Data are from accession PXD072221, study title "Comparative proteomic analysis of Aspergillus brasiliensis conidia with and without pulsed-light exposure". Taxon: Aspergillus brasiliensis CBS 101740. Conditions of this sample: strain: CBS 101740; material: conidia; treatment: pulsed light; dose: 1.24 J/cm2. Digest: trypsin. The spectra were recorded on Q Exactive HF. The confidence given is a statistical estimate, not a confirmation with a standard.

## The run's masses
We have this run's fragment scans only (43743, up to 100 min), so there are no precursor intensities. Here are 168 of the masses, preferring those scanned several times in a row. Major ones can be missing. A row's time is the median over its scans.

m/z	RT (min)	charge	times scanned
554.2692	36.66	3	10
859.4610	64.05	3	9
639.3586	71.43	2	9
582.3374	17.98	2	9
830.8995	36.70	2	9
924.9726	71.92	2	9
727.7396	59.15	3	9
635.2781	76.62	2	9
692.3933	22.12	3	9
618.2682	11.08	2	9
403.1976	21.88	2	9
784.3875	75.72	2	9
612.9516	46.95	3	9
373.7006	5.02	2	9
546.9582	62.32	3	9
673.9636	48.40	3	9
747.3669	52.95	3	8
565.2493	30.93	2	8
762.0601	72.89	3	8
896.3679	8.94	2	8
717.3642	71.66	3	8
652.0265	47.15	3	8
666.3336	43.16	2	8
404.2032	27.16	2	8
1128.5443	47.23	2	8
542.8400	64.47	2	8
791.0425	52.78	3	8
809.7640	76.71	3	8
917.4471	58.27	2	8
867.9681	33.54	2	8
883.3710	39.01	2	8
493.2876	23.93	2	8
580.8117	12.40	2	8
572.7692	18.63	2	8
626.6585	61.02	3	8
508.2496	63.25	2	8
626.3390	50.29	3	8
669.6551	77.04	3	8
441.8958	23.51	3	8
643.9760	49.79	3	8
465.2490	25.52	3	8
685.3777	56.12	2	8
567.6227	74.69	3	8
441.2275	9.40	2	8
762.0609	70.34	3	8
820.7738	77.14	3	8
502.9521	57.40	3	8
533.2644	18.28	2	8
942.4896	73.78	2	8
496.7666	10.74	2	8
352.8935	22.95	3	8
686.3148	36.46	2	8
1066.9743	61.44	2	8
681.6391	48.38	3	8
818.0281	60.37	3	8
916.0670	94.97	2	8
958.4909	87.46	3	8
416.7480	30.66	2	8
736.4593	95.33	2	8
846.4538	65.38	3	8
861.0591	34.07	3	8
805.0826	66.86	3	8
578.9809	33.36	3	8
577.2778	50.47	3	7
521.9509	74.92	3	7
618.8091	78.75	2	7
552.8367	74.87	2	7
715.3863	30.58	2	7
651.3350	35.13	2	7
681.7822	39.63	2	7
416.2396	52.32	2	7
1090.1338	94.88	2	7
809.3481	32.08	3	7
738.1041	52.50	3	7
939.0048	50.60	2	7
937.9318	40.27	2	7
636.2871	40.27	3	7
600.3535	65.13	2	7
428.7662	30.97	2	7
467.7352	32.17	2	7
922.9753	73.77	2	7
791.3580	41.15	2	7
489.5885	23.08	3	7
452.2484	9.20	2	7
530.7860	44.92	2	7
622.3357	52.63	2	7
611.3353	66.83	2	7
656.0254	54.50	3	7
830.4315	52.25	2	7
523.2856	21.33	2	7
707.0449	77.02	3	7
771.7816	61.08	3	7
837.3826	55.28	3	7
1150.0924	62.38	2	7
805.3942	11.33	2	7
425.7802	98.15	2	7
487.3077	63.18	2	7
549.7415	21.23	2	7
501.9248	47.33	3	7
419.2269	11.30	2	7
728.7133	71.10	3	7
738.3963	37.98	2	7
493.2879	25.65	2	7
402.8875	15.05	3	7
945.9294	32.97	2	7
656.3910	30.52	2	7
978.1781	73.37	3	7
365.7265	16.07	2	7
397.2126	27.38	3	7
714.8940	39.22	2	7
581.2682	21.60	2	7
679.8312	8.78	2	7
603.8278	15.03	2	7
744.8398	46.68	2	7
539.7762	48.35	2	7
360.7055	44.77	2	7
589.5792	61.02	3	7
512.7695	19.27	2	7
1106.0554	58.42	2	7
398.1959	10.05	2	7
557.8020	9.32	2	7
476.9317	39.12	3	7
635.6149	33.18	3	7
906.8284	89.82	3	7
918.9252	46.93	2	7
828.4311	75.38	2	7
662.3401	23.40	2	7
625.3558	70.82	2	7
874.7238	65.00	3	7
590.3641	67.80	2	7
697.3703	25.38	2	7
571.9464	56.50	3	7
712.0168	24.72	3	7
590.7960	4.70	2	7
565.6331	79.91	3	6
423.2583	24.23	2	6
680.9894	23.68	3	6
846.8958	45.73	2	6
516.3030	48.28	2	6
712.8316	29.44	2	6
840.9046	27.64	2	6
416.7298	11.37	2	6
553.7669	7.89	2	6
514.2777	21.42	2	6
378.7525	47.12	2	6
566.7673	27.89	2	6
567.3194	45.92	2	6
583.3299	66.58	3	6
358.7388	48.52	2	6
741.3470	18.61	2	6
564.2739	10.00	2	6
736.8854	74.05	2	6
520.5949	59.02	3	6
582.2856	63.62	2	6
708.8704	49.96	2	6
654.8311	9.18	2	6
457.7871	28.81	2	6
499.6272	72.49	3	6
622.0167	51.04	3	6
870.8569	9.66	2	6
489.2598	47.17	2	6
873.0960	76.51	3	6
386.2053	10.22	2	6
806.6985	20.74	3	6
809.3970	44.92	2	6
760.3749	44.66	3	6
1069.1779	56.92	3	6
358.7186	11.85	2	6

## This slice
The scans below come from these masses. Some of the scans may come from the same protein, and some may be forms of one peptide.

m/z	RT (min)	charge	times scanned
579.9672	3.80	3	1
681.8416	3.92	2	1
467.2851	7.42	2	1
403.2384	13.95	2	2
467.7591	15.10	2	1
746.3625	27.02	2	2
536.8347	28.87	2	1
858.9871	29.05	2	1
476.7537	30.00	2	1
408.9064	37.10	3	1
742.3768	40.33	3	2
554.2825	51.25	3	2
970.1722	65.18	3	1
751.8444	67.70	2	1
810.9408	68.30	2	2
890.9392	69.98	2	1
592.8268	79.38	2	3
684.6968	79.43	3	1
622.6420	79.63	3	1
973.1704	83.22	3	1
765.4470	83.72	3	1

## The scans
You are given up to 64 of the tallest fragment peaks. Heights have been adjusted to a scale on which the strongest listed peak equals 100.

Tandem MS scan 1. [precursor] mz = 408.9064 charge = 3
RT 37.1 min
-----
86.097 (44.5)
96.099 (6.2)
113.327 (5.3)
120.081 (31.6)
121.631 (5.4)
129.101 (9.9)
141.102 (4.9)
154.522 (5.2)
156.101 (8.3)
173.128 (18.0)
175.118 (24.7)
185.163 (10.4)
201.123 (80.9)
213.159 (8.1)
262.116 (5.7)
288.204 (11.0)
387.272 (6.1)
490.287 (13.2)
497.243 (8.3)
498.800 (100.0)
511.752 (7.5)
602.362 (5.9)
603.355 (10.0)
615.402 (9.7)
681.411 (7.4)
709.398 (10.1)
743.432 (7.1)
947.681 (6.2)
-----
Possible identities:
- DIPRNELVIR: 98%
From: Glucose-6-phosphate 1-dehydrogenase (ASPBRDRAFT_37954, A0A1L9UVB2)
Identified fragments:
-----
86.097 (44.5) imm L/I
96.099 (6.2) n/a
113.327 (5.3) n/a
120.081 (31.6) n/a
121.631 (5.4) n/a
129.101 (9.9) n/a
141.102 (4.9) n/a
154.522 (5.2) n/a
156.101 (8.3) n/a
173.128 (18.0) n/a
175.118 (24.7) y1
185.163 (10.4) int LV-CO
201.123 (80.9) a2
213.159 (8.1) int LV
262.116 (5.7) n/a
288.204 (11.0) y2
387.272 (6.1) y3
490.287 (13.2) y8-NH3²⁺
497.243 (8.3) int PRNE
498.800 (100.0) y8²⁺
511.752 (7.5) n/a
602.362 (5.9) n/a
603.355 (10.0) n/a
615.402 (9.7) n/a
681.411 (7.4) n/a
709.398 (10.1) int PRNELV
743.432 (7.1) y6
947.681 (6.2) n/a
-----

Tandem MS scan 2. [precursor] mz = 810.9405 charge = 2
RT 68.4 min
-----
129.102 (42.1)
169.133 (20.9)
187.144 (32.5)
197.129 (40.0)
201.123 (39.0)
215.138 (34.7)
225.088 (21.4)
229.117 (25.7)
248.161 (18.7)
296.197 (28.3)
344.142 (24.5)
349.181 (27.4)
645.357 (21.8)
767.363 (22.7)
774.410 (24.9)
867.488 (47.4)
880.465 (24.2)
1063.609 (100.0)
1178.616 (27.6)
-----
Possible identities:
- LTVEDPVTIEYITK: 90%
From: Proteasome subunit alpha type (ASPBRDRAFT_26327, A0A1L9UVM6)
Identified fragments:
-----
129.102 (42.1) y1-H2O
169.133 (20.9) n/a
187.144 (32.5) a2
197.129 (40.0) b2-H2O
201.123 (39.0) int TV
215.138 (34.7) b2
225.088 (21.4) n/a
229.117 (25.7) int VE
248.161 (18.7) y2
296.197 (28.3) b3-H2O
344.142 (24.5) n/a
349.181 (27.4) n/a
645.357 (21.8) n/a
767.363 (22.7) n/a
774.410 (24.9) n/a
867.488 (47.4) y7
880.465 (24.2) n/a
1063.609 (100.0) y9
1178.616 (27.6) y10
-----

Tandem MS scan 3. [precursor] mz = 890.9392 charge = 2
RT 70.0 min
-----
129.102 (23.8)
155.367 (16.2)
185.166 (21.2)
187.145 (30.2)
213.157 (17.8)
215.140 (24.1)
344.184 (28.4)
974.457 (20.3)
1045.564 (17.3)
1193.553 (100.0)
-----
Possible identities:
- TIEMLPDDQIESYVK: 60%
From: Proteasome subunit alpha type (ASPBRDRAFT_26327, A0A1L9UVM6), if the peptide is right
Identified fragments:
-----
129.102 (23.8) y1-H2O
155.367 (16.2) n/a
185.166 (21.2) n/a
187.145 (30.2) a2
213.157 (17.8) n/a
215.140 (24.1) b2
344.184 (28.4) b3
974.457 (20.3) n/a
1045.564 (17.3) n/a
1193.553 (100.0) y10
-----

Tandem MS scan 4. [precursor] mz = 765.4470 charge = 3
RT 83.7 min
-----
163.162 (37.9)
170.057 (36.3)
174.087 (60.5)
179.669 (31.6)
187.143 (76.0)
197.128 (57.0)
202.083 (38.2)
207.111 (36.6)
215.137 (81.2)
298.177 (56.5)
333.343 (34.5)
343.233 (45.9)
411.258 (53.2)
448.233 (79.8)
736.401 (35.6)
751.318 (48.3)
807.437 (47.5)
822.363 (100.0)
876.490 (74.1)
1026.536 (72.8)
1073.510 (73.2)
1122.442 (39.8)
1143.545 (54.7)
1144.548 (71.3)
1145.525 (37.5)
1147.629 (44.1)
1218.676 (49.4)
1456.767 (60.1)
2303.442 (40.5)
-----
Possible identities:
- ITLTLPVVTHALNIAFVATGGGK selected as M+1: 90%
From: 6-phosphogluconolactonase (ASPBRDRAFT_52938, A0A1L9UTU5)
Identified fragments:
-----
163.162 (37.9) n/a
170.057 (36.3) n/a
174.087 (60.5) n/a
179.669 (31.6) n/a
187.143 (76.0) a2
197.128 (57.0) b2-H2O
202.083 (38.2) n/a
207.111 (36.6) n/a
215.137 (81.2) b2
298.177 (56.5) n/a
333.343 (34.5) n/a
343.233 (45.9) n/a
411.258 (53.2) b4-H2O
448.233 (79.8) n/a
736.401 (35.6) y8
751.318 (48.3) n/a
807.437 (47.5) y9
822.363 (100.0) n/a
876.490 (74.1) y18²⁺
1026.536 (72.8) n/a
1073.510 (73.2) n/a
1122.442 (39.8) n/a
1143.545 (54.7) n/a
1144.548 (71.3) n/a
1145.525 (37.5) n/a
1147.629 (44.1) y12
1218.676 (49.4) y13
1456.767 (60.1) y15
2303.442 (40.5) n/a
-----

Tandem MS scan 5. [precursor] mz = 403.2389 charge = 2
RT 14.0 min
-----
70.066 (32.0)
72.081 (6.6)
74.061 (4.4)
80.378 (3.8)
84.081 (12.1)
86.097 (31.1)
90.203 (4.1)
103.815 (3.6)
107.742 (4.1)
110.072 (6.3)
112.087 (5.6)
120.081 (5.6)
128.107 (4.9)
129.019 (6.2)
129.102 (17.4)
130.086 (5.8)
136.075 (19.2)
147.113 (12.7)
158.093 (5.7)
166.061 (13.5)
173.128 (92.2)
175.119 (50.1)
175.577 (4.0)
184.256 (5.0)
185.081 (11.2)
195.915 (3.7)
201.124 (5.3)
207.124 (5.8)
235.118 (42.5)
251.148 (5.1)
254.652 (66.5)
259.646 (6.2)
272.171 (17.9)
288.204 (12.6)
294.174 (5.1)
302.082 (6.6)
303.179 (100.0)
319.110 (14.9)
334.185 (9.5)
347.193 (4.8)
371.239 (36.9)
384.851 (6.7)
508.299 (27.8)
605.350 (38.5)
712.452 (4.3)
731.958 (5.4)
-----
Possible identities:
- SIPHVPR: 95%
From: Large ribosomal subunit protein uL23 N-terminal domain-containing protein (ASPBRDRAFT_199197, A0A1L9UAS4)
Identified fragments:
-----
70.066 (32.0) imm P
72.081 (6.6) imm V
74.061 (4.4) n/a
80.378 (3.8) n/a
84.081 (12.1) n/a
86.097 (31.1) imm L/I
90.203 (4.1) n/a
103.815 (3.6) n/a
107.742 (4.1) n/a
110.072 (6.3) imm H
112.087 (5.6) imm R-NH3
120.081 (5.6) n/a
128.107 (4.9) n/a
129.019 (6.2) n/a
129.102 (17.4) n/a
130.086 (5.8) n/a
136.075 (19.2) n/a
147.113 (12.7) n/a
158.093 (5.7) y1-NH3
166.061 (13.5) n/a
173.128 (92.2) a2
175.119 (50.1) y1
175.577 (4.0) n/a
184.256 (5.0) n/a
185.081 (11.2) n/a
195.915 (3.7) n/a
201.124 (5.3) b2
207.124 (5.8) int PH-CO
235.118 (42.5) int PH
251.148 (5.1) n/a
254.652 (66.5) y4²⁺
259.646 (6.2) n/a
272.171 (17.9) y2
288.204 (12.6) n/a
294.174 (5.1) n/a
302.082 (6.6) n/a
303.179 (100.0) y5²⁺
319.110 (14.9) n/a
334.185 (9.5) int PHV
347.193 (4.8) n/a
371.239 (36.9) y3
384.851 (6.7) n/a
508.299 (27.8) y4
605.350 (38.5) y5
712.452 (4.3) n/a
731.958 (5.4) n/a
-----

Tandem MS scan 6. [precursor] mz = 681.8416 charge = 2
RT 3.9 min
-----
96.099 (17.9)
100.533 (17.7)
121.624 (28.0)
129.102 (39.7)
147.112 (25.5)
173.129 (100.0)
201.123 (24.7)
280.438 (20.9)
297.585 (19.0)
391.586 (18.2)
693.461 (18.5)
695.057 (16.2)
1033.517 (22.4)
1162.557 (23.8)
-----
Possible identities:
- SIETEKQEEAAK: 90%
From: Proteasome subunit alpha type (ASPBRDRAFT_26327, A0A1L9UVM6)
Identified fragments:
-----
96.099 (17.9) n/a
100.533 (17.7) n/a
121.624 (28.0) n/a
129.102 (39.7) y1-H2O
147.112 (25.5) y1
173.129 (100.0) a2
201.123 (24.7) b2
280.438 (20.9) n/a
297.585 (19.0) n/a
391.586 (18.2) n/a
693.461 (18.5) n/a
695.057 (16.2) n/a
1033.517 (22.4) y9
1162.557 (23.8) y10
-----

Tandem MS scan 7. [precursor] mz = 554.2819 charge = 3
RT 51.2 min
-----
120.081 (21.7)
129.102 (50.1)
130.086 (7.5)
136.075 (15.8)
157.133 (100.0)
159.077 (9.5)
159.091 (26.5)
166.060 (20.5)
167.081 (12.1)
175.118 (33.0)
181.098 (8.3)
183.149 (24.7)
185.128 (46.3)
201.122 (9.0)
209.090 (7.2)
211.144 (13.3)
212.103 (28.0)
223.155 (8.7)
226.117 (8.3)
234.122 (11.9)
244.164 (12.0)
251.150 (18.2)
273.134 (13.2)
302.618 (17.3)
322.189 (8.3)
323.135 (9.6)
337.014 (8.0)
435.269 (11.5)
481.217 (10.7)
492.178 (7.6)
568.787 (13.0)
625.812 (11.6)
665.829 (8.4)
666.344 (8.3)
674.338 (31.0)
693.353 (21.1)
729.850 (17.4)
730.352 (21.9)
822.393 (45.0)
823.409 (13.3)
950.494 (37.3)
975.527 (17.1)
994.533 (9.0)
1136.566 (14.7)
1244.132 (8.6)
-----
Possible identities:
- ALEPNWKEEEIFR: 99%
From: Glucose-6-phosphate 1-dehydrogenase (ASPBRDRAFT_37954, A0A1L9UVB2)
Identified fragments:
-----
120.081 (21.7) imm F
129.102 (50.1) n/a
130.086 (7.5) n/a
136.075 (15.8) n/a
157.133 (100.0) a2
159.077 (9.5) n/a
159.091 (26.5) imm W
166.060 (20.5) n/a
167.081 (12.1) n/a
175.118 (33.0) y1
181.098 (8.3) n/a
183.149 (24.7) n/a
185.128 (46.3) b2
201.122 (9.0) n/a
209.090 (7.2) n/a
211.144 (13.3) n/a
212.103 (28.0) int PN
223.155 (8.7) n/a
226.117 (8.3) n/a
234.122 (11.9) n/a
244.164 (12.0) n/a
251.150 (18.2) n/a
273.134 (13.2) n/a
302.618 (17.3) n/a
322.189 (8.3) y2
323.135 (9.6) n/a
337.014 (8.0) n/a
435.269 (11.5) y3
481.217 (10.7) n/a
492.178 (7.6) n/a
568.787 (13.0) y8²⁺
625.812 (11.6) y9²⁺
665.829 (8.4) y10-NH3²⁺
666.344 (8.3) n/a
674.338 (31.0) y10²⁺
693.353 (21.1) y5
729.850 (17.4) y11-H2O²⁺
730.352 (21.9) y11-NH3²⁺
822.393 (45.0) y6
823.409 (13.3) n/a
950.494 (37.3) y7
975.527 (17.1) n/a
994.533 (9.0) n/a
1136.566 (14.7) y8
1244.132 (8.6) n/a
-----

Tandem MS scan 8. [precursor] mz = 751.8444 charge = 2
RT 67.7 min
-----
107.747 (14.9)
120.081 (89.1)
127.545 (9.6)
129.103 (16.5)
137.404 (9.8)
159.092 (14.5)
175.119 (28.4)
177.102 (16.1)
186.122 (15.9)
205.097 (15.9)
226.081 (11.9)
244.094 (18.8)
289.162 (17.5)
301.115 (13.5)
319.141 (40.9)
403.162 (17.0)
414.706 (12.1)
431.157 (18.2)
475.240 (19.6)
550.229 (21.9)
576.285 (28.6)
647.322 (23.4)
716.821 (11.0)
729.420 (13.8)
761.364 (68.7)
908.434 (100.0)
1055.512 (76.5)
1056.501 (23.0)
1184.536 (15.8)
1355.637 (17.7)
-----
Possible identities:
- FGNEFFNATWNR: 99%
From: Glucose-6-phosphate 1-dehydrogenase (ASPBRDRAFT_37954, A0A1L9UVB2)
Identified fragments:
-----
107.747 (14.9) n/a
120.081 (89.1) imm F
127.545 (9.6) n/a
129.103 (16.5) n/a
137.404 (9.8) n/a
159.092 (14.5) imm W
175.119 (28.4) y1
177.102 (16.1) a2
186.122 (15.9) n/a
205.097 (15.9) b2
226.081 (11.9) int NE-H2O
244.094 (18.8) int NE
289.162 (17.5) y2
301.115 (13.5) int GNE
319.141 (40.9) b3
403.162 (17.0) n/a
414.706 (12.1) n/a
431.157 (18.2) b4-NH3
475.240 (19.6) y3
550.229 (21.9) n/a
576.285 (28.6) y4
647.322 (23.4) y5
716.821 (11.0) n/a
729.420 (13.8) n/a
761.364 (68.7) y6
908.434 (100.0) y7
1055.512 (76.5) y8
1056.501 (23.0) n/a
1184.536 (15.8) y9
1355.637 (17.7) y11
-----

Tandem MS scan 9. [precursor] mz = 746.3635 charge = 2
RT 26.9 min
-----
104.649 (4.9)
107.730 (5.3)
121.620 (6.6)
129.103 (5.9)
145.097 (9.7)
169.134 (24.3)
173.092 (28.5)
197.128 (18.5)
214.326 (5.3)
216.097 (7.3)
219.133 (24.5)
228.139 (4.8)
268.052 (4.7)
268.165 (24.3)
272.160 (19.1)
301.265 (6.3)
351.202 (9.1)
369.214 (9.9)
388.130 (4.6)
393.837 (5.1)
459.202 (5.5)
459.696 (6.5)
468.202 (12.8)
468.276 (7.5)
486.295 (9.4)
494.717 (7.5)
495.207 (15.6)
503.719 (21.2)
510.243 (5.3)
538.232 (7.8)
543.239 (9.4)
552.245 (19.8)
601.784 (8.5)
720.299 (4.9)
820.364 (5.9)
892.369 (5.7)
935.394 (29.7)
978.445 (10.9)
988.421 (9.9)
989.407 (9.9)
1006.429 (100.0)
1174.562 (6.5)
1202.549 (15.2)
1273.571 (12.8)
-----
Possible identities:
- NTGGAHGGPADAPVATV: 99%
From: MARVEL domain-containing protein (ASPBRDRAFT_24765, A0A1L9UZB5)
Identified fragments:
-----
104.649 (4.9) n/a
107.730 (5.3) n/a
121.620 (6.6) n/a
129.103 (5.9) n/a
145.097 (9.7) int AT-CO
169.134 (24.3) int PV-CO
173.092 (28.5) int AT
197.128 (18.5) int PV
214.326 (5.3) n/a
216.097 (7.3) b2
219.133 (24.5) y2
228.139 (4.8) n/a
268.052 (4.7) n/a
268.165 (24.3) int APV
272.160 (19.1) y3-H2O
301.265 (6.3) n/a
351.202 (9.1) n/a
369.214 (9.9) int PVAT
388.130 (4.6) n/a
393.837 (5.1) n/a
459.202 (5.5) n/a
459.696 (6.5) n/a
468.202 (12.8) b11²⁺
468.276 (7.5) y5-H2O
486.295 (9.4) y5
494.717 (7.5) b12-H2O²⁺
495.207 (15.6) b12-NH3²⁺
503.719 (21.2) b12²⁺
510.243 (5.3) a6
538.232 (7.8) b6
543.239 (9.4) b13-H2O²⁺
552.245 (19.8) b13²⁺
601.784 (8.5) b14²⁺
720.299 (4.9) n/a
820.364 (5.9) b10
892.369 (5.7) n/a
935.394 (29.7) b11
978.445 (10.9) n/a
988.421 (9.9) b12-H2O
989.407 (9.9) b12-NH3
1006.429 (100.0) b12
1174.562 (6.5) a14
1202.549 (15.2) b14
1273.571 (12.8) n/a
-----

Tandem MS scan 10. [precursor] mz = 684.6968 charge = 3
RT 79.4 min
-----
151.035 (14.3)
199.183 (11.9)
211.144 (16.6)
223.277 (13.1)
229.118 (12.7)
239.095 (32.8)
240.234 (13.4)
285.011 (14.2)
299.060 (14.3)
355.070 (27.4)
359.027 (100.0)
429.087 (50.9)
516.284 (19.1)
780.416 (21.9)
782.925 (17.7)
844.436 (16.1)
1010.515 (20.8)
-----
Possible identities:
- LPGLSM[Oxidation]QTVVTELDLTYR: 60%
From: Glucose-6-phosphate 1-dehydrogenase (ASPBRDRAFT_37954, A0A1L9UVB2), if the peptide is right
Identified fragments:
-----
151.035 (14.3) n/a
199.183 (11.9) n/a
211.144 (16.6) b2
223.277 (13.1) n/a
229.118 (12.7) n/a
239.095 (32.8) n/a
240.234 (13.4) n/a
285.011 (14.2) n/a
299.060 (14.3) n/a
355.070 (27.4) n/a
359.027 (100.0) n/a
429.087 (50.9) n/a
516.284 (19.1) n/a
780.416 (21.9) y6
782.925 (17.7) n/a
844.436 (16.1) b8
1010.515 (20.8) y8
-----

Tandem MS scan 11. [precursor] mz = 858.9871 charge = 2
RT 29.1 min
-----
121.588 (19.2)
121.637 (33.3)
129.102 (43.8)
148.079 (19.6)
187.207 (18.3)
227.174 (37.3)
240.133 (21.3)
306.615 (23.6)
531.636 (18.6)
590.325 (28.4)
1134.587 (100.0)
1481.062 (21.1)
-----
Possible identities:
- IIVEKPFGKDLQSSR: 60%
From: Glucose-6-phosphate 1-dehydrogenase (ASPBRDRAFT_37954, A0A1L9UVB2), if the peptide is right
Identified fragments:
-----
121.588 (19.2) n/a
121.637 (33.3) n/a
129.102 (43.8) n/a
148.079 (19.6) n/a
187.207 (18.3) n/a
227.174 (37.3) b2
240.133 (21.3) n/a
306.615 (23.6) n/a
531.636 (18.6) n/a
590.325 (28.4) y5
1134.587 (100.0) y10
1481.062 (21.1) n/a
-----

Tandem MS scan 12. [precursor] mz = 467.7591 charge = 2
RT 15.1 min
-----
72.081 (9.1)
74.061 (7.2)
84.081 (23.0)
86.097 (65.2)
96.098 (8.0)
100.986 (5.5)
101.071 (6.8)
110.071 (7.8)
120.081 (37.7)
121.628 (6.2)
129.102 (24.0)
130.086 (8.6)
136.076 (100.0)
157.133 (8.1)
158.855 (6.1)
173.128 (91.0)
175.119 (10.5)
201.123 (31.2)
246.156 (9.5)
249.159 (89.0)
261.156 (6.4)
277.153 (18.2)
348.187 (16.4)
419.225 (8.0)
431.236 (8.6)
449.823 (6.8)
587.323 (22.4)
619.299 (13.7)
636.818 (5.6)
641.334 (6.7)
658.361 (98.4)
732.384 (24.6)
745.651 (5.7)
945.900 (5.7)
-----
Possible identities:
- YIAGVQQR: 90%
From: Proteasome subunit alpha type (ASPBRDRAFT_26327, A0A1L9UVM6)
Identified fragments:
-----
72.081 (9.1) imm V
74.061 (7.2) n/a
84.081 (23.0) n/a
86.097 (65.2) imm L/I
96.098 (8.0) n/a
100.986 (5.5) n/a
101.071 (6.8) imm Q
110.071 (7.8) n/a
120.081 (37.7) n/a
121.628 (6.2) n/a
129.102 (24.0) n/a
130.086 (8.6) n/a
136.076 (100.0) imm Y
157.133 (8.1) n/a
158.855 (6.1) n/a
173.128 (91.0) n/a
175.119 (10.5) y1
201.123 (31.2) n/a
246.156 (9.5) n/a
249.159 (89.0) a2
261.156 (6.4) n/a
277.153 (18.2) b2
348.187 (16.4) b3
419.225 (8.0) n/a
431.236 (8.6) y3
449.823 (6.8) n/a
587.323 (22.4) y5
619.299 (13.7) n/a
636.818 (5.6) n/a
641.334 (6.7) y6-NH3
658.361 (98.4) y6
732.384 (24.6) n/a
745.651 (5.7) n/a
945.900 (5.7) n/a
-----
Probably mixed in: TVLAEASGGK, charge 2, m/z 466.76; its peaks: b2 201.123, y3 261.156, y5 419.225, y7 619.299, y8 732.384

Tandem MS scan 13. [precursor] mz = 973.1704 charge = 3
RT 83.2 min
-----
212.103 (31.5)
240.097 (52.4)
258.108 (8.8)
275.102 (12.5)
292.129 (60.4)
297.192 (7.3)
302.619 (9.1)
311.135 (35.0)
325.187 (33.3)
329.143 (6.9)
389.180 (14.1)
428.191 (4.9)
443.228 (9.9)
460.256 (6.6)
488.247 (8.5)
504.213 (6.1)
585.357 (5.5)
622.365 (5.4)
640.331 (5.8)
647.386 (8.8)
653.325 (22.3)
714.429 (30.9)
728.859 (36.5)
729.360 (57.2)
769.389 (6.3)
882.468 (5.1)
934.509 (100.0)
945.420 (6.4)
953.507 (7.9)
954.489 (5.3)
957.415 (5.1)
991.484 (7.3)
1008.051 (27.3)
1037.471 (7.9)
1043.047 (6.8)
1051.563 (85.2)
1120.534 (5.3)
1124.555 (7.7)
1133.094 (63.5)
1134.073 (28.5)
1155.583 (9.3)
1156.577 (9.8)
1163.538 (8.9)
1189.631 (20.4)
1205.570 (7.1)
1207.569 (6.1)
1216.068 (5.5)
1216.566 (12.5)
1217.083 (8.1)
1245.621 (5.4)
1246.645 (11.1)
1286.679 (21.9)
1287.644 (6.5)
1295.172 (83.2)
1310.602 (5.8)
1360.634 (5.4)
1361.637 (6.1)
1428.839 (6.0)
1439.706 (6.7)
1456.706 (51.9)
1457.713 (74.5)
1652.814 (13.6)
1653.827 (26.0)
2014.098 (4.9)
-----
Possible identities:
- [Acetyl]-AGSAPNLYSFPNNDALAQQLRPYVLR: 90%
From: 6-phosphogluconolactonase (ASPBRDRAFT_52938, A0A1L9UTU5)
Identified fragments:
-----
212.103 (31.5) int PN
240.097 (52.4) b3-H2O
258.108 (8.8) b3
275.102 (12.5) n/a
292.129 (60.4) n/a
297.192 (7.3) n/a
302.619 (9.1) n/a
311.135 (35.0) b4-H2O
325.187 (33.3) int PNL
329.143 (6.9) b4
389.180 (14.1) n/a
428.191 (4.9) n/a
443.228 (9.9) n/a
460.256 (6.6) n/a
488.247 (8.5) n/a
504.213 (6.1) n/a
585.357 (5.5) n/a
622.365 (5.4) y10²⁺
640.331 (5.8) n/a
647.386 (8.8) y5
653.325 (22.3) b7
714.429 (30.9) y12²⁺
728.859 (36.5) n/a
729.360 (57.2) n/a
769.389 (6.3) n/a
882.468 (5.1) n/a
934.509 (100.0) y16²⁺
945.420 (6.4) n/a
953.507 (7.9) n/a
954.489 (5.3) n/a
957.415 (5.1) n/a
991.484 (7.3) n/a
1008.051 (27.3) y17²⁺
1037.471 (7.9) n/a
1043.047 (6.8) y18-NH3²⁺
1051.563 (85.2) y18²⁺
1120.534 (5.3) n/a
1124.555 (7.7) n/a
1133.094 (63.5) y19²⁺
1134.073 (28.5) n/a
1155.583 (9.3) n/a
1156.577 (9.8) n/a
1163.538 (8.9) n/a
1189.631 (20.4) y20²⁺
1205.570 (7.1) n/a
1207.569 (6.1) n/a
1216.068 (5.5) n/a
1216.566 (12.5) n/a
1217.083 (8.1) n/a
1245.621 (5.4) n/a
1246.645 (11.1) y21²⁺
1286.679 (21.9) y22-NH3²⁺
1287.644 (6.5) n/a
1295.172 (83.2) y22²⁺
1310.602 (5.8) n/a
1360.634 (5.4) n/a
1361.637 (6.1) n/a
1428.839 (6.0) n/a
1439.706 (6.7) n/a
1456.706 (51.9) n/a
1457.713 (74.5) n/a
1652.814 (13.6) n/a
1653.827 (26.0) n/a
2014.098 (4.9) n/a
-----
Probably mixed in: YQPVPGFSDALEQFAFK, charge 2, m/z 972.48; its peaks: b2 292.129, b3 389.180, b4 488.247, y6 769.389, y7 882.468, y8 953.507, y13 1456.706

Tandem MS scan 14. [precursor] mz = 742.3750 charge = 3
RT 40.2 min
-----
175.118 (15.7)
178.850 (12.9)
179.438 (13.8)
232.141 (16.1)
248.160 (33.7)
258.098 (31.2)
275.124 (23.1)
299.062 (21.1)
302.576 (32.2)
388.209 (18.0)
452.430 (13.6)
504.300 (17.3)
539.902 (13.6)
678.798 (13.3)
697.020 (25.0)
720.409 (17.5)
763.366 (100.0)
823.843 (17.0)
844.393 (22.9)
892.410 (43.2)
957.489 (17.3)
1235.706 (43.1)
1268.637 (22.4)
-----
Possible identities:
- HHIDNVQITFKEPFGTEGR: 90%
From: Glucose-6-phosphate 1-dehydrogenase (ASPBRDRAFT_37954, A0A1L9UVB2)
Identified fragments:
-----
175.118 (15.7) y1
178.850 (12.9) n/a
179.438 (13.8) n/a
232.141 (16.1) y2
248.160 (33.7) n/a
258.098 (31.2) n/a
275.124 (23.1) b2
299.062 (21.1) n/a
302.576 (32.2) n/a
388.209 (18.0) b3
452.430 (13.6) n/a
504.300 (17.3) n/a
539.902 (13.6) n/a
678.798 (13.3) n/a
697.020 (25.0) n/a
720.409 (17.5) n/a
763.366 (100.0) y7
823.843 (17.0) n/a
844.393 (22.9) b7
892.410 (43.2) y8
957.489 (17.3) b8
1235.706 (43.1) n/a
1268.637 (22.4) y11
-----

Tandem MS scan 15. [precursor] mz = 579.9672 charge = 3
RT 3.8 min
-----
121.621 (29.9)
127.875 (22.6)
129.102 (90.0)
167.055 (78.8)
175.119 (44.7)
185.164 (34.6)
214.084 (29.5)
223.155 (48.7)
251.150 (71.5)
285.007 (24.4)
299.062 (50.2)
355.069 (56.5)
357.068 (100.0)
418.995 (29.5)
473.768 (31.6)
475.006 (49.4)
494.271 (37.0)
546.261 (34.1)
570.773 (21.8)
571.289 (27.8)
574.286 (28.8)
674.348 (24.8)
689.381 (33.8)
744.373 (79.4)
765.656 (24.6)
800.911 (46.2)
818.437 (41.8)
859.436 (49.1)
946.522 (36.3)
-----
Possible identities:
- HLEEIEKGQKEQNR: 99%
From: Glucose-6-phosphate 1-dehydrogenase (ASPBRDRAFT_37954, A0A1L9UVB2)
Identified fragments:
-----
121.621 (29.9) n/a
127.875 (22.6) n/a
129.102 (90.0) n/a
167.055 (78.8) n/a
175.119 (44.7) y1
185.164 (34.6) n/a
214.084 (29.5) n/a
223.155 (48.7) a2
251.150 (71.5) b2
285.007 (24.4) n/a
299.062 (50.2) n/a
355.069 (56.5) n/a
357.068 (100.0) n/a
418.995 (29.5) n/a
473.768 (31.6) n/a
475.006 (49.4) n/a
494.271 (37.0) y8²⁺
546.261 (34.1) y4
570.773 (21.8) n/a
571.289 (27.8) n/a
574.286 (28.8) prec-NH3³⁺
674.348 (24.8) y5
689.381 (33.8) n/a
744.373 (79.4) y12²⁺
765.656 (24.6) n/a
800.911 (46.2) y13²⁺
818.437 (41.8) n/a
859.436 (49.1) y7
946.522 (36.3) n/a
-----

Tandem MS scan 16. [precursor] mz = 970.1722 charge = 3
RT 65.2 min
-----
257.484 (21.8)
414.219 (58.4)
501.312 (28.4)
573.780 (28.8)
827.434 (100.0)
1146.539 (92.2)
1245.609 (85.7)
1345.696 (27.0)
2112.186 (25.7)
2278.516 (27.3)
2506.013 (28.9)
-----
Possible identities:
- YTQSGGVRPFGISTLVVGFDPNDKTPR: 60%
From: Proteasome subunit alpha type (ASPBRDRAFT_26327, A0A1L9UVM6), if the peptide is right
Identified fragments:
-----
257.484 (21.8) n/a
414.219 (58.4) y7²⁺
501.312 (28.4) y4
573.780 (28.8) y10²⁺
827.434 (100.0) y7
1146.539 (92.2) y10
1245.609 (85.7) y11
1345.696 (27.0) n/a
2112.186 (25.7) n/a
2278.516 (27.3) n/a
2506.013 (28.9) n/a
-----

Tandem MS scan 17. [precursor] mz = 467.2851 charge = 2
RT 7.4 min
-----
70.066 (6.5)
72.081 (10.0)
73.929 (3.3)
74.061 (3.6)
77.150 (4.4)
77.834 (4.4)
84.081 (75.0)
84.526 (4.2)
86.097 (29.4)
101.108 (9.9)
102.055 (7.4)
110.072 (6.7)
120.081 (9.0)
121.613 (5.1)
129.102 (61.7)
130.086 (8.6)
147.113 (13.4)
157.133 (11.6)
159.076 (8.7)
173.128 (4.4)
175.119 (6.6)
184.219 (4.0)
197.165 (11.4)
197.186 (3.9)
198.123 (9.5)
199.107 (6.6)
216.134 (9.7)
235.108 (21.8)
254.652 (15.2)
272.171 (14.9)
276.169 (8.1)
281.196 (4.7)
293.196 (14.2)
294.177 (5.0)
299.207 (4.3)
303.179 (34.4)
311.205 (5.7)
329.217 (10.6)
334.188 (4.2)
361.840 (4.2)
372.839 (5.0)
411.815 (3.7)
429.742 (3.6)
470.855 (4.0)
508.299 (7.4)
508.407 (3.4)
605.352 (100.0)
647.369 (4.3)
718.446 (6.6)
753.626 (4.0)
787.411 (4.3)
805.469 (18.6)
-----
Compared with scan 5, this peptide measures about 128.09 Da heavier. Recurring here: scan 5's y1, y2, y4, y4²⁺, y5 and y5²⁺. Moved by the same mass: scan 5's b2 to 329.217 (b3 here).
Possible identities:
- KSIPHVPR: 99%
From: Large ribosomal subunit protein uL23 N-terminal domain-containing protein (ASPBRDRAFT_199197, A0A1L9UAS4)
Identified fragments:
-----
70.066 (6.5) imm P
72.081 (10.0) imm V
73.929 (3.3) n/a
74.061 (3.6) n/a
77.150 (4.4) n/a
77.834 (4.4) n/a
84.081 (75.0) imm K-NH3
84.526 (4.2) n/a
86.097 (29.4) imm L/I
101.108 (9.9) a1
102.055 (7.4) n/a
110.072 (6.7) imm H
120.081 (9.0) n/a
121.613 (5.1) n/a
129.102 (61.7) n/a
130.086 (8.6) n/a
147.113 (13.4) n/a
157.133 (11.6) n/a
159.076 (8.7) n/a
173.128 (4.4) n/a
175.119 (6.6) y1
184.219 (4.0) n/a
197.165 (11.4) n/a
197.186 (3.9) n/a
198.123 (9.5) b2-H2O
199.107 (6.6) b2-NH3
216.134 (9.7) b2
235.108 (21.8) n/a
254.652 (15.2) y4²⁺
272.171 (14.9) y2
276.169 (8.1) n/a
281.196 (4.7) n/a
293.196 (14.2) n/a
294.177 (5.0) n/a
299.207 (4.3) n/a
303.179 (34.4) y5²⁺
311.205 (5.7) b3-H2O
329.217 (10.6) b3
334.188 (4.2) int PHV
361.840 (4.2) n/a
372.839 (5.0) n/a
411.815 (3.7) n/a
429.742 (3.6) n/a
470.855 (4.0) n/a
508.299 (7.4) y4
508.407 (3.4) n/a
605.352 (100.0) y5
647.369 (4.3) n/a
718.446 (6.6) n/a
753.626 (4.0) n/a
787.411 (4.3) n/a
805.469 (18.6) y7
-----

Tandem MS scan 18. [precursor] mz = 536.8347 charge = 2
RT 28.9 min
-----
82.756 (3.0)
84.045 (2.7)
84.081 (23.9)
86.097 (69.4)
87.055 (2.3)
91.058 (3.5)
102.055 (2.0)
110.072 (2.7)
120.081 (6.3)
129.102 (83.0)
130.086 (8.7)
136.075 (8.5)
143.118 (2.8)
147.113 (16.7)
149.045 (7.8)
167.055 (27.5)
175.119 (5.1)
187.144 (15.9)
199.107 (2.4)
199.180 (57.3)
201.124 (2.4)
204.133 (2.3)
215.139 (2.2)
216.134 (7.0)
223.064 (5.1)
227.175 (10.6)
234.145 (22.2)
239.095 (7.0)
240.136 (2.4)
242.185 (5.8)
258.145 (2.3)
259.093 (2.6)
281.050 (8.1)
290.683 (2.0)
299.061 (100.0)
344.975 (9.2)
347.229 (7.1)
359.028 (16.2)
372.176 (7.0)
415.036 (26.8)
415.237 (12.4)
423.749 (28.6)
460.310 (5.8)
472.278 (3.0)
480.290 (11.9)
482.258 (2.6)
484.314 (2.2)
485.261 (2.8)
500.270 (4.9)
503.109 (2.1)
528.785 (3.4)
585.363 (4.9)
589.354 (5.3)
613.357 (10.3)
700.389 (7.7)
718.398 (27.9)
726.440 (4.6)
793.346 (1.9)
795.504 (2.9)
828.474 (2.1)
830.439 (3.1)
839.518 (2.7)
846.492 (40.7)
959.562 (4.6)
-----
Possible identities:
- LLKEELLSK: 99%
From: 6-phosphogluconolactonase (ASPBRDRAFT_52938, A0A1L9UTU5)
Identified fragments:
-----
82.756 (3.0) n/a
84.045 (2.7) imm E-H2O
84.081 (23.9) imm K-NH3
86.097 (69.4) imm L/I
87.055 (2.3) n/a
91.058 (3.5) n/a
102.055 (2.0) imm E
110.072 (2.7) n/a
120.081 (6.3) n/a
129.102 (83.0) y1-H2O
130.086 (8.7) y1-NH3
136.075 (8.5) n/a
143.118 (2.8) n/a
147.113 (16.7) y1
149.045 (7.8) n/a
167.055 (27.5) n/a
175.119 (5.1) n/a
187.144 (15.9) n/a
199.107 (2.4) n/a
199.180 (57.3) a2
201.124 (2.4) int LS
204.133 (2.3) n/a
215.139 (2.2) n/a
216.134 (7.0) y2-H2O
223.064 (5.1) n/a
227.175 (10.6) b2
234.145 (22.2) y2
239.095 (7.0) n/a
240.136 (2.4) int KE-H2O
242.185 (5.8) int LK
258.145 (2.3) int KE
259.093 (2.6) int EE
281.050 (8.1) n/a
290.683 (2.0) n/a
299.061 (100.0) n/a
344.975 (9.2) n/a
347.229 (7.1) y3
359.028 (16.2) n/a
372.176 (7.0) int EEL
415.036 (26.8) n/a
415.237 (12.4) y7-NH3²⁺
423.749 (28.6) y7²⁺
460.310 (5.8) y4
472.278 (3.0) n/a
480.290 (11.9) y8²⁺
482.258 (2.6) n/a
484.314 (2.2) b4
485.261 (2.8) int EELL
500.270 (4.9) int LKEE
503.109 (2.1) n/a
528.785 (3.4) n/a
585.363 (4.9) a5
589.354 (5.3) y5
613.357 (10.3) b5
700.389 (7.7) y6-H2O
718.398 (27.9) y6
726.440 (4.6) b6
793.346 (1.9) n/a
795.504 (2.9) n/a
828.474 (2.1) y7-H2O
830.439 (3.1) n/a
839.518 (2.7) b7
846.492 (40.7) y7
959.562 (4.6) n/a
-----

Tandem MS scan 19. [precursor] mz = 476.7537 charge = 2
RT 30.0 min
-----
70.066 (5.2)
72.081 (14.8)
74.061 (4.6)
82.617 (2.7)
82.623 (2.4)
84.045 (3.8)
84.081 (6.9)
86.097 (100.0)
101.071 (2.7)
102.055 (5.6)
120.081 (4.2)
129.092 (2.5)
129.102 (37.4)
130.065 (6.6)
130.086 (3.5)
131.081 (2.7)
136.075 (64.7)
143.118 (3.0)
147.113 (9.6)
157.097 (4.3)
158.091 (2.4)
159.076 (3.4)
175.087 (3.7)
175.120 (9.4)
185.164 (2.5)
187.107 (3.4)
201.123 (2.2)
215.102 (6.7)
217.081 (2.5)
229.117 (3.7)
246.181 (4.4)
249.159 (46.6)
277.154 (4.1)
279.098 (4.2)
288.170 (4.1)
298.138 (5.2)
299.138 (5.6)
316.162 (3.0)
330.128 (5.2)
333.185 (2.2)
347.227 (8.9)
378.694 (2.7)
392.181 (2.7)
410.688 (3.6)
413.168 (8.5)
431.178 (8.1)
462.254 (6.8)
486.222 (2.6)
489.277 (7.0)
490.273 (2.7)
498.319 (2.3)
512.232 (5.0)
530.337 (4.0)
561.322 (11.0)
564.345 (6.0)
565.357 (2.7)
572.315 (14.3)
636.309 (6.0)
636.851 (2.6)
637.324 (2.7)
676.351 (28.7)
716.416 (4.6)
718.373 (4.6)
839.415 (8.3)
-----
Possible identities:
- LYDVDTVK: 99%
From: Large ribosomal subunit protein uL23 N-terminal domain-containing protein (ASPBRDRAFT_199197, A0A1L9UAS4)
Identified fragments:
-----
70.066 (5.2) n/a
72.081 (14.8) imm V
74.061 (4.6) imm T
82.617 (2.7) n/a
82.623 (2.4) n/a
84.045 (3.8) n/a
84.081 (6.9) imm K-NH3
86.097 (100.0) imm L/I
101.071 (2.7) n/a
102.055 (5.6) n/a
120.081 (4.2) n/a
129.092 (2.5) n/a
129.102 (37.4) y1-H2O
130.065 (6.6) n/a
130.086 (3.5) y1-NH3
131.081 (2.7) n/a
136.075 (64.7) imm Y
143.118 (3.0) n/a
147.113 (9.6) y1
157.097 (4.3) n/a
158.091 (2.4) n/a
159.076 (3.4) n/a
175.087 (3.7) n/a
175.120 (9.4) n/a
185.164 (2.5) n/a
187.107 (3.4) int DV-CO
201.123 (2.2) int TV
215.102 (6.7) int DV
217.081 (2.5) int DT
229.117 (3.7) n/a
246.181 (4.4) y2
249.159 (46.6) a2
277.154 (4.1) b2
279.098 (4.2) int YD
288.170 (4.1) n/a
298.138 (5.2) n/a
299.138 (5.6) n/a
316.162 (3.0) n/a
330.128 (5.2) int DVD
333.185 (2.2) n/a
347.227 (8.9) y3
378.694 (2.7) n/a
392.181 (2.7) b3
410.688 (3.6) n/a
413.168 (8.5) n/a
431.178 (8.1) int DVDT
462.254 (6.8) y4
486.222 (2.6) n/a
489.277 (7.0) n/a
490.273 (2.7) n/a
498.319 (2.3) n/a
512.232 (5.0) n/a
530.337 (4.0) n/a
561.322 (11.0) y5
564.345 (6.0) n/a
565.357 (2.7) n/a
572.315 (14.3) n/a
636.309 (6.0) n/a
636.851 (2.6) n/a
637.324 (2.7) n/a
676.351 (28.7) y6
716.416 (4.6) n/a
718.373 (4.6) n/a
839.415 (8.3) y7
-----

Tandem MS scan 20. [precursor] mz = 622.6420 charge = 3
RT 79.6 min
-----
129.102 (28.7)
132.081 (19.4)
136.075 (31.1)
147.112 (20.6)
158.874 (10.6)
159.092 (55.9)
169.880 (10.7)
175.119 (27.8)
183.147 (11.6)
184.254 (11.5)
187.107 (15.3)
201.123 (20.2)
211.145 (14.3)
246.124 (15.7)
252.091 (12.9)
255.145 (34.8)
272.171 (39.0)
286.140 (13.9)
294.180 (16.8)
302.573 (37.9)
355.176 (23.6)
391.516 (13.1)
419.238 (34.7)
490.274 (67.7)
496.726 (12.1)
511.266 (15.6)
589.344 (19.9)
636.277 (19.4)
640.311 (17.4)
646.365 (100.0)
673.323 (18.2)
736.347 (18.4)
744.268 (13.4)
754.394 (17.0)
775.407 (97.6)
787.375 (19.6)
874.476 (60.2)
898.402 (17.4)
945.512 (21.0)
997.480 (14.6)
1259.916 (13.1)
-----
Possible identities:
- VSWFTDNAAVEGVAFPR: 99%
From: 6-phosphogluconolactonase (ASPBRDRAFT_52938, A0A1L9UTU5)
Identified fragments:
-----
129.102 (28.7) n/a
132.081 (19.4) n/a
136.075 (31.1) n/a
147.112 (20.6) n/a
158.874 (10.6) n/a
159.092 (55.9) imm W
169.880 (10.7) n/a
175.119 (27.8) y1
183.147 (11.6) n/a
184.254 (11.5) n/a
187.107 (15.3) b2
201.123 (20.2) n/a
211.145 (14.3) n/a
246.124 (15.7) n/a
252.091 (12.9) n/a
255.145 (34.8) y2-NH3
272.171 (39.0) y2
286.140 (13.9) int VEG
294.180 (16.8) n/a
302.573 (37.9) n/a
355.176 (23.6) b3-H2O
391.516 (13.1) n/a
419.238 (34.7) y3
490.274 (67.7) y4
496.726 (12.1) n/a
511.266 (15.6) n/a
589.344 (19.9) y5
636.277 (19.4) n/a
640.311 (17.4) n/a
646.365 (100.0) y6
673.323 (18.2) n/a
736.347 (18.4) n/a
744.268 (13.4) n/a
754.394 (17.0) n/a
775.407 (97.6) y7
787.375 (19.6) n/a
874.476 (60.2) y8
898.402 (17.4) n/a
945.512 (21.0) y9
997.480 (14.6) n/a
1259.916 (13.1) n/a
-----

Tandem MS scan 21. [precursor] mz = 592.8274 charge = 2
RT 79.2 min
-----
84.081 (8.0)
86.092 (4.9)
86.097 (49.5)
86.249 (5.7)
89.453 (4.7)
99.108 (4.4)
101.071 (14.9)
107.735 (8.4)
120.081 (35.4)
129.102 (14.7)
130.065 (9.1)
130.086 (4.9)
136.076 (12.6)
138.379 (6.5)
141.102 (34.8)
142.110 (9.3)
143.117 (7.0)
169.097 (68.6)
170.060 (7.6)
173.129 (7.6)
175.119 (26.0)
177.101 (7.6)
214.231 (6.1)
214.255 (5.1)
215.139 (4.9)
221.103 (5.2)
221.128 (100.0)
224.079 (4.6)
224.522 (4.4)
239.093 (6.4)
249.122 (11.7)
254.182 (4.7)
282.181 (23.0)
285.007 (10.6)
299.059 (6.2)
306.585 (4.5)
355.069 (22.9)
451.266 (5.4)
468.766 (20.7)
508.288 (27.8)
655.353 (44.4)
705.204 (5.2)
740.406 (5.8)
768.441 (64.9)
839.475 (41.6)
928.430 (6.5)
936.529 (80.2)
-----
Possible identities:
- TFPALFGLYR: 99%
From: Glucose-6-phosphate 1-dehydrogenase (ASPBRDRAFT_37954, A0A1L9UVB2)
Identified fragments:
-----
84.081 (8.0) n/a
86.092 (4.9) n/a
86.097 (49.5) imm L/I
86.249 (5.7) n/a
89.453 (4.7) n/a
99.108 (4.4) n/a
101.071 (14.9) n/a
107.735 (8.4) n/a
120.081 (35.4) imm F
129.102 (14.7) n/a
130.065 (9.1) n/a
130.086 (4.9) n/a
136.076 (12.6) imm Y
138.379 (6.5) n/a
141.102 (34.8) int PA-CO
142.110 (9.3) n/a
143.117 (7.0) n/a
169.097 (68.6) int PA
170.060 (7.6) n/a
173.129 (7.6) n/a
175.119 (26.0) y1
177.101 (7.6) n/a
214.231 (6.1) n/a
214.255 (5.1) n/a
215.139 (4.9) n/a
221.103 (5.2) n/a
221.128 (100.0) a2
224.079 (4.6) n/a
224.522 (4.4) n/a
239.093 (6.4) n/a
249.122 (11.7) b2
254.182 (4.7) n/a
282.181 (23.0) int PAL
285.007 (10.6) n/a
299.059 (6.2) n/a
306.585 (4.5) n/a
355.069 (22.9) n/a
451.266 (5.4) y3
468.766 (20.7) y8²⁺
508.288 (27.8) y4
655.353 (44.4) y5
705.204 (5.2) n/a
740.406 (5.8) n/a
768.441 (64.9) y6
839.475 (41.6) y7
928.430 (6.5) n/a
936.529 (80.2) y8
-----

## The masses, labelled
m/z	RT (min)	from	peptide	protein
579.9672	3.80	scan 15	HLEEIEKGQKEQNR	Glucose-6-phosphate 1-dehydrogenase (A0A1L9UVB2)
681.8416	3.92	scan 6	SIETEKQEEAAK	Proteasome subunit alpha type (A0A1L9UVM6)
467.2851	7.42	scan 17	KSIPHVPR	Large ribosomal subunit protein uL23 N-terminal domain-containing protein (A0A1L9UAS4)
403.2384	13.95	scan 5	SIPHVPR	Large ribosomal subunit protein uL23 N-terminal domain-containing protein (A0A1L9UAS4)
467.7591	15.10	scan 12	YIAGVQQR	Proteasome subunit alpha type (A0A1L9UVM6)
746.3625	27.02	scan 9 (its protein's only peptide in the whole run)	NTGGAHGGPADAPVATV	MARVEL domain-containing protein (A0A1L9UZB5) (rests on one peptide)
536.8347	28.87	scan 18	LLKEELLSK	6-phosphogluconolactonase (A0A1L9UTU5)
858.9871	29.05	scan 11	IIVEKPFGKDLQSSR (uncertain)	Glucose-6-phosphate 1-dehydrogenase (A0A1L9UVB2), if the peptide is right
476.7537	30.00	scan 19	LYDVDTVK	Large ribosomal subunit protein uL23 N-terminal domain-containing protein (A0A1L9UAS4)
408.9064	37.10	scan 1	DIPRNELVIR	Glucose-6-phosphate 1-dehydrogenase (A0A1L9UVB2)
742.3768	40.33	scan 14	HHIDNVQITFKEPFGTEGR	Glucose-6-phosphate 1-dehydrogenase (A0A1L9UVB2)
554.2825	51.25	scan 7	ALEPNWKEEEIFR	Glucose-6-phosphate 1-dehydrogenase (A0A1L9UVB2)
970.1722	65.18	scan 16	YTQSGGVRPFGISTLVVGFDPNDKTPR (uncertain)	Proteasome subunit alpha type (A0A1L9UVM6), if the peptide is right
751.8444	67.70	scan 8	FGNEFFNATWNR	Glucose-6-phosphate 1-dehydrogenase (A0A1L9UVB2)
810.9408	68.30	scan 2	LTVEDPVTIEYITK	Proteasome subunit alpha type (A0A1L9UVM6)
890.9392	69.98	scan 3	TIEMLPDDQIESYVK (uncertain)	Proteasome subunit alpha type (A0A1L9UVM6), if the peptide is right
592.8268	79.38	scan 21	TFPALFGLYR	Glucose-6-phosphate 1-dehydrogenase (A0A1L9UVB2)
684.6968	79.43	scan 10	LPGLSM[Oxidation]QTVVTELDLTYR (uncertain)	Glucose-6-phosphate 1-dehydrogenase (A0A1L9UVB2), if the peptide is right
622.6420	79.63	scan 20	VSWFTDNAAVEGVAFPR	6-phosphogluconolactonase (A0A1L9UTU5)
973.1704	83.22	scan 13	[Acetyl]-AGSAPNLYSFPNNDALAQQLRPYVLR	6-phosphogluconolactonase (A0A1L9UTU5)
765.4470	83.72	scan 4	ITLTLPVVTHALNIAFVATGGGK selected as M+1	6-phosphogluconolactonase (A0A1L9UTU5)

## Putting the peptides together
- Scans 1, 7, 8, 14, 15 and 21: 6 peptides of Glucose-6-phosphate 1-dehydrogenase (ASPBRDRAFT_37954, A0A1L9UVB2). These scans cover residues 23-32, 100-113, 163-175, 193-223 and 357-366 of its 494 residues. Scans 10 and 11 may belong here too.
- Scans 2, 6 and 12: 3 peptides of Proteasome subunit alpha type (ASPBRDRAFT_26327, A0A1L9UVM6). These scans cover residues 98-119 and 260-271 of its 298 residues. Scans 3 and 16 may belong here too.
- Scans 4, 13, 18 and 20: 4 peptides of 6-phosphogluconolactonase (ASPBRDRAFT_52938, A0A1L9UTU5). These scans cover residues 2-27, 94-102, 195-217 and 246-262 of its 266 residues.
- Scans 5, 17 and 19: 3 peptides of Large ribosomal subunit protein uL23 N-terminal domain-containing protein (ASPBRDRAFT_199197, A0A1L9UAS4). These scans cover residues 60-67 and 113-120 of its 154 residues.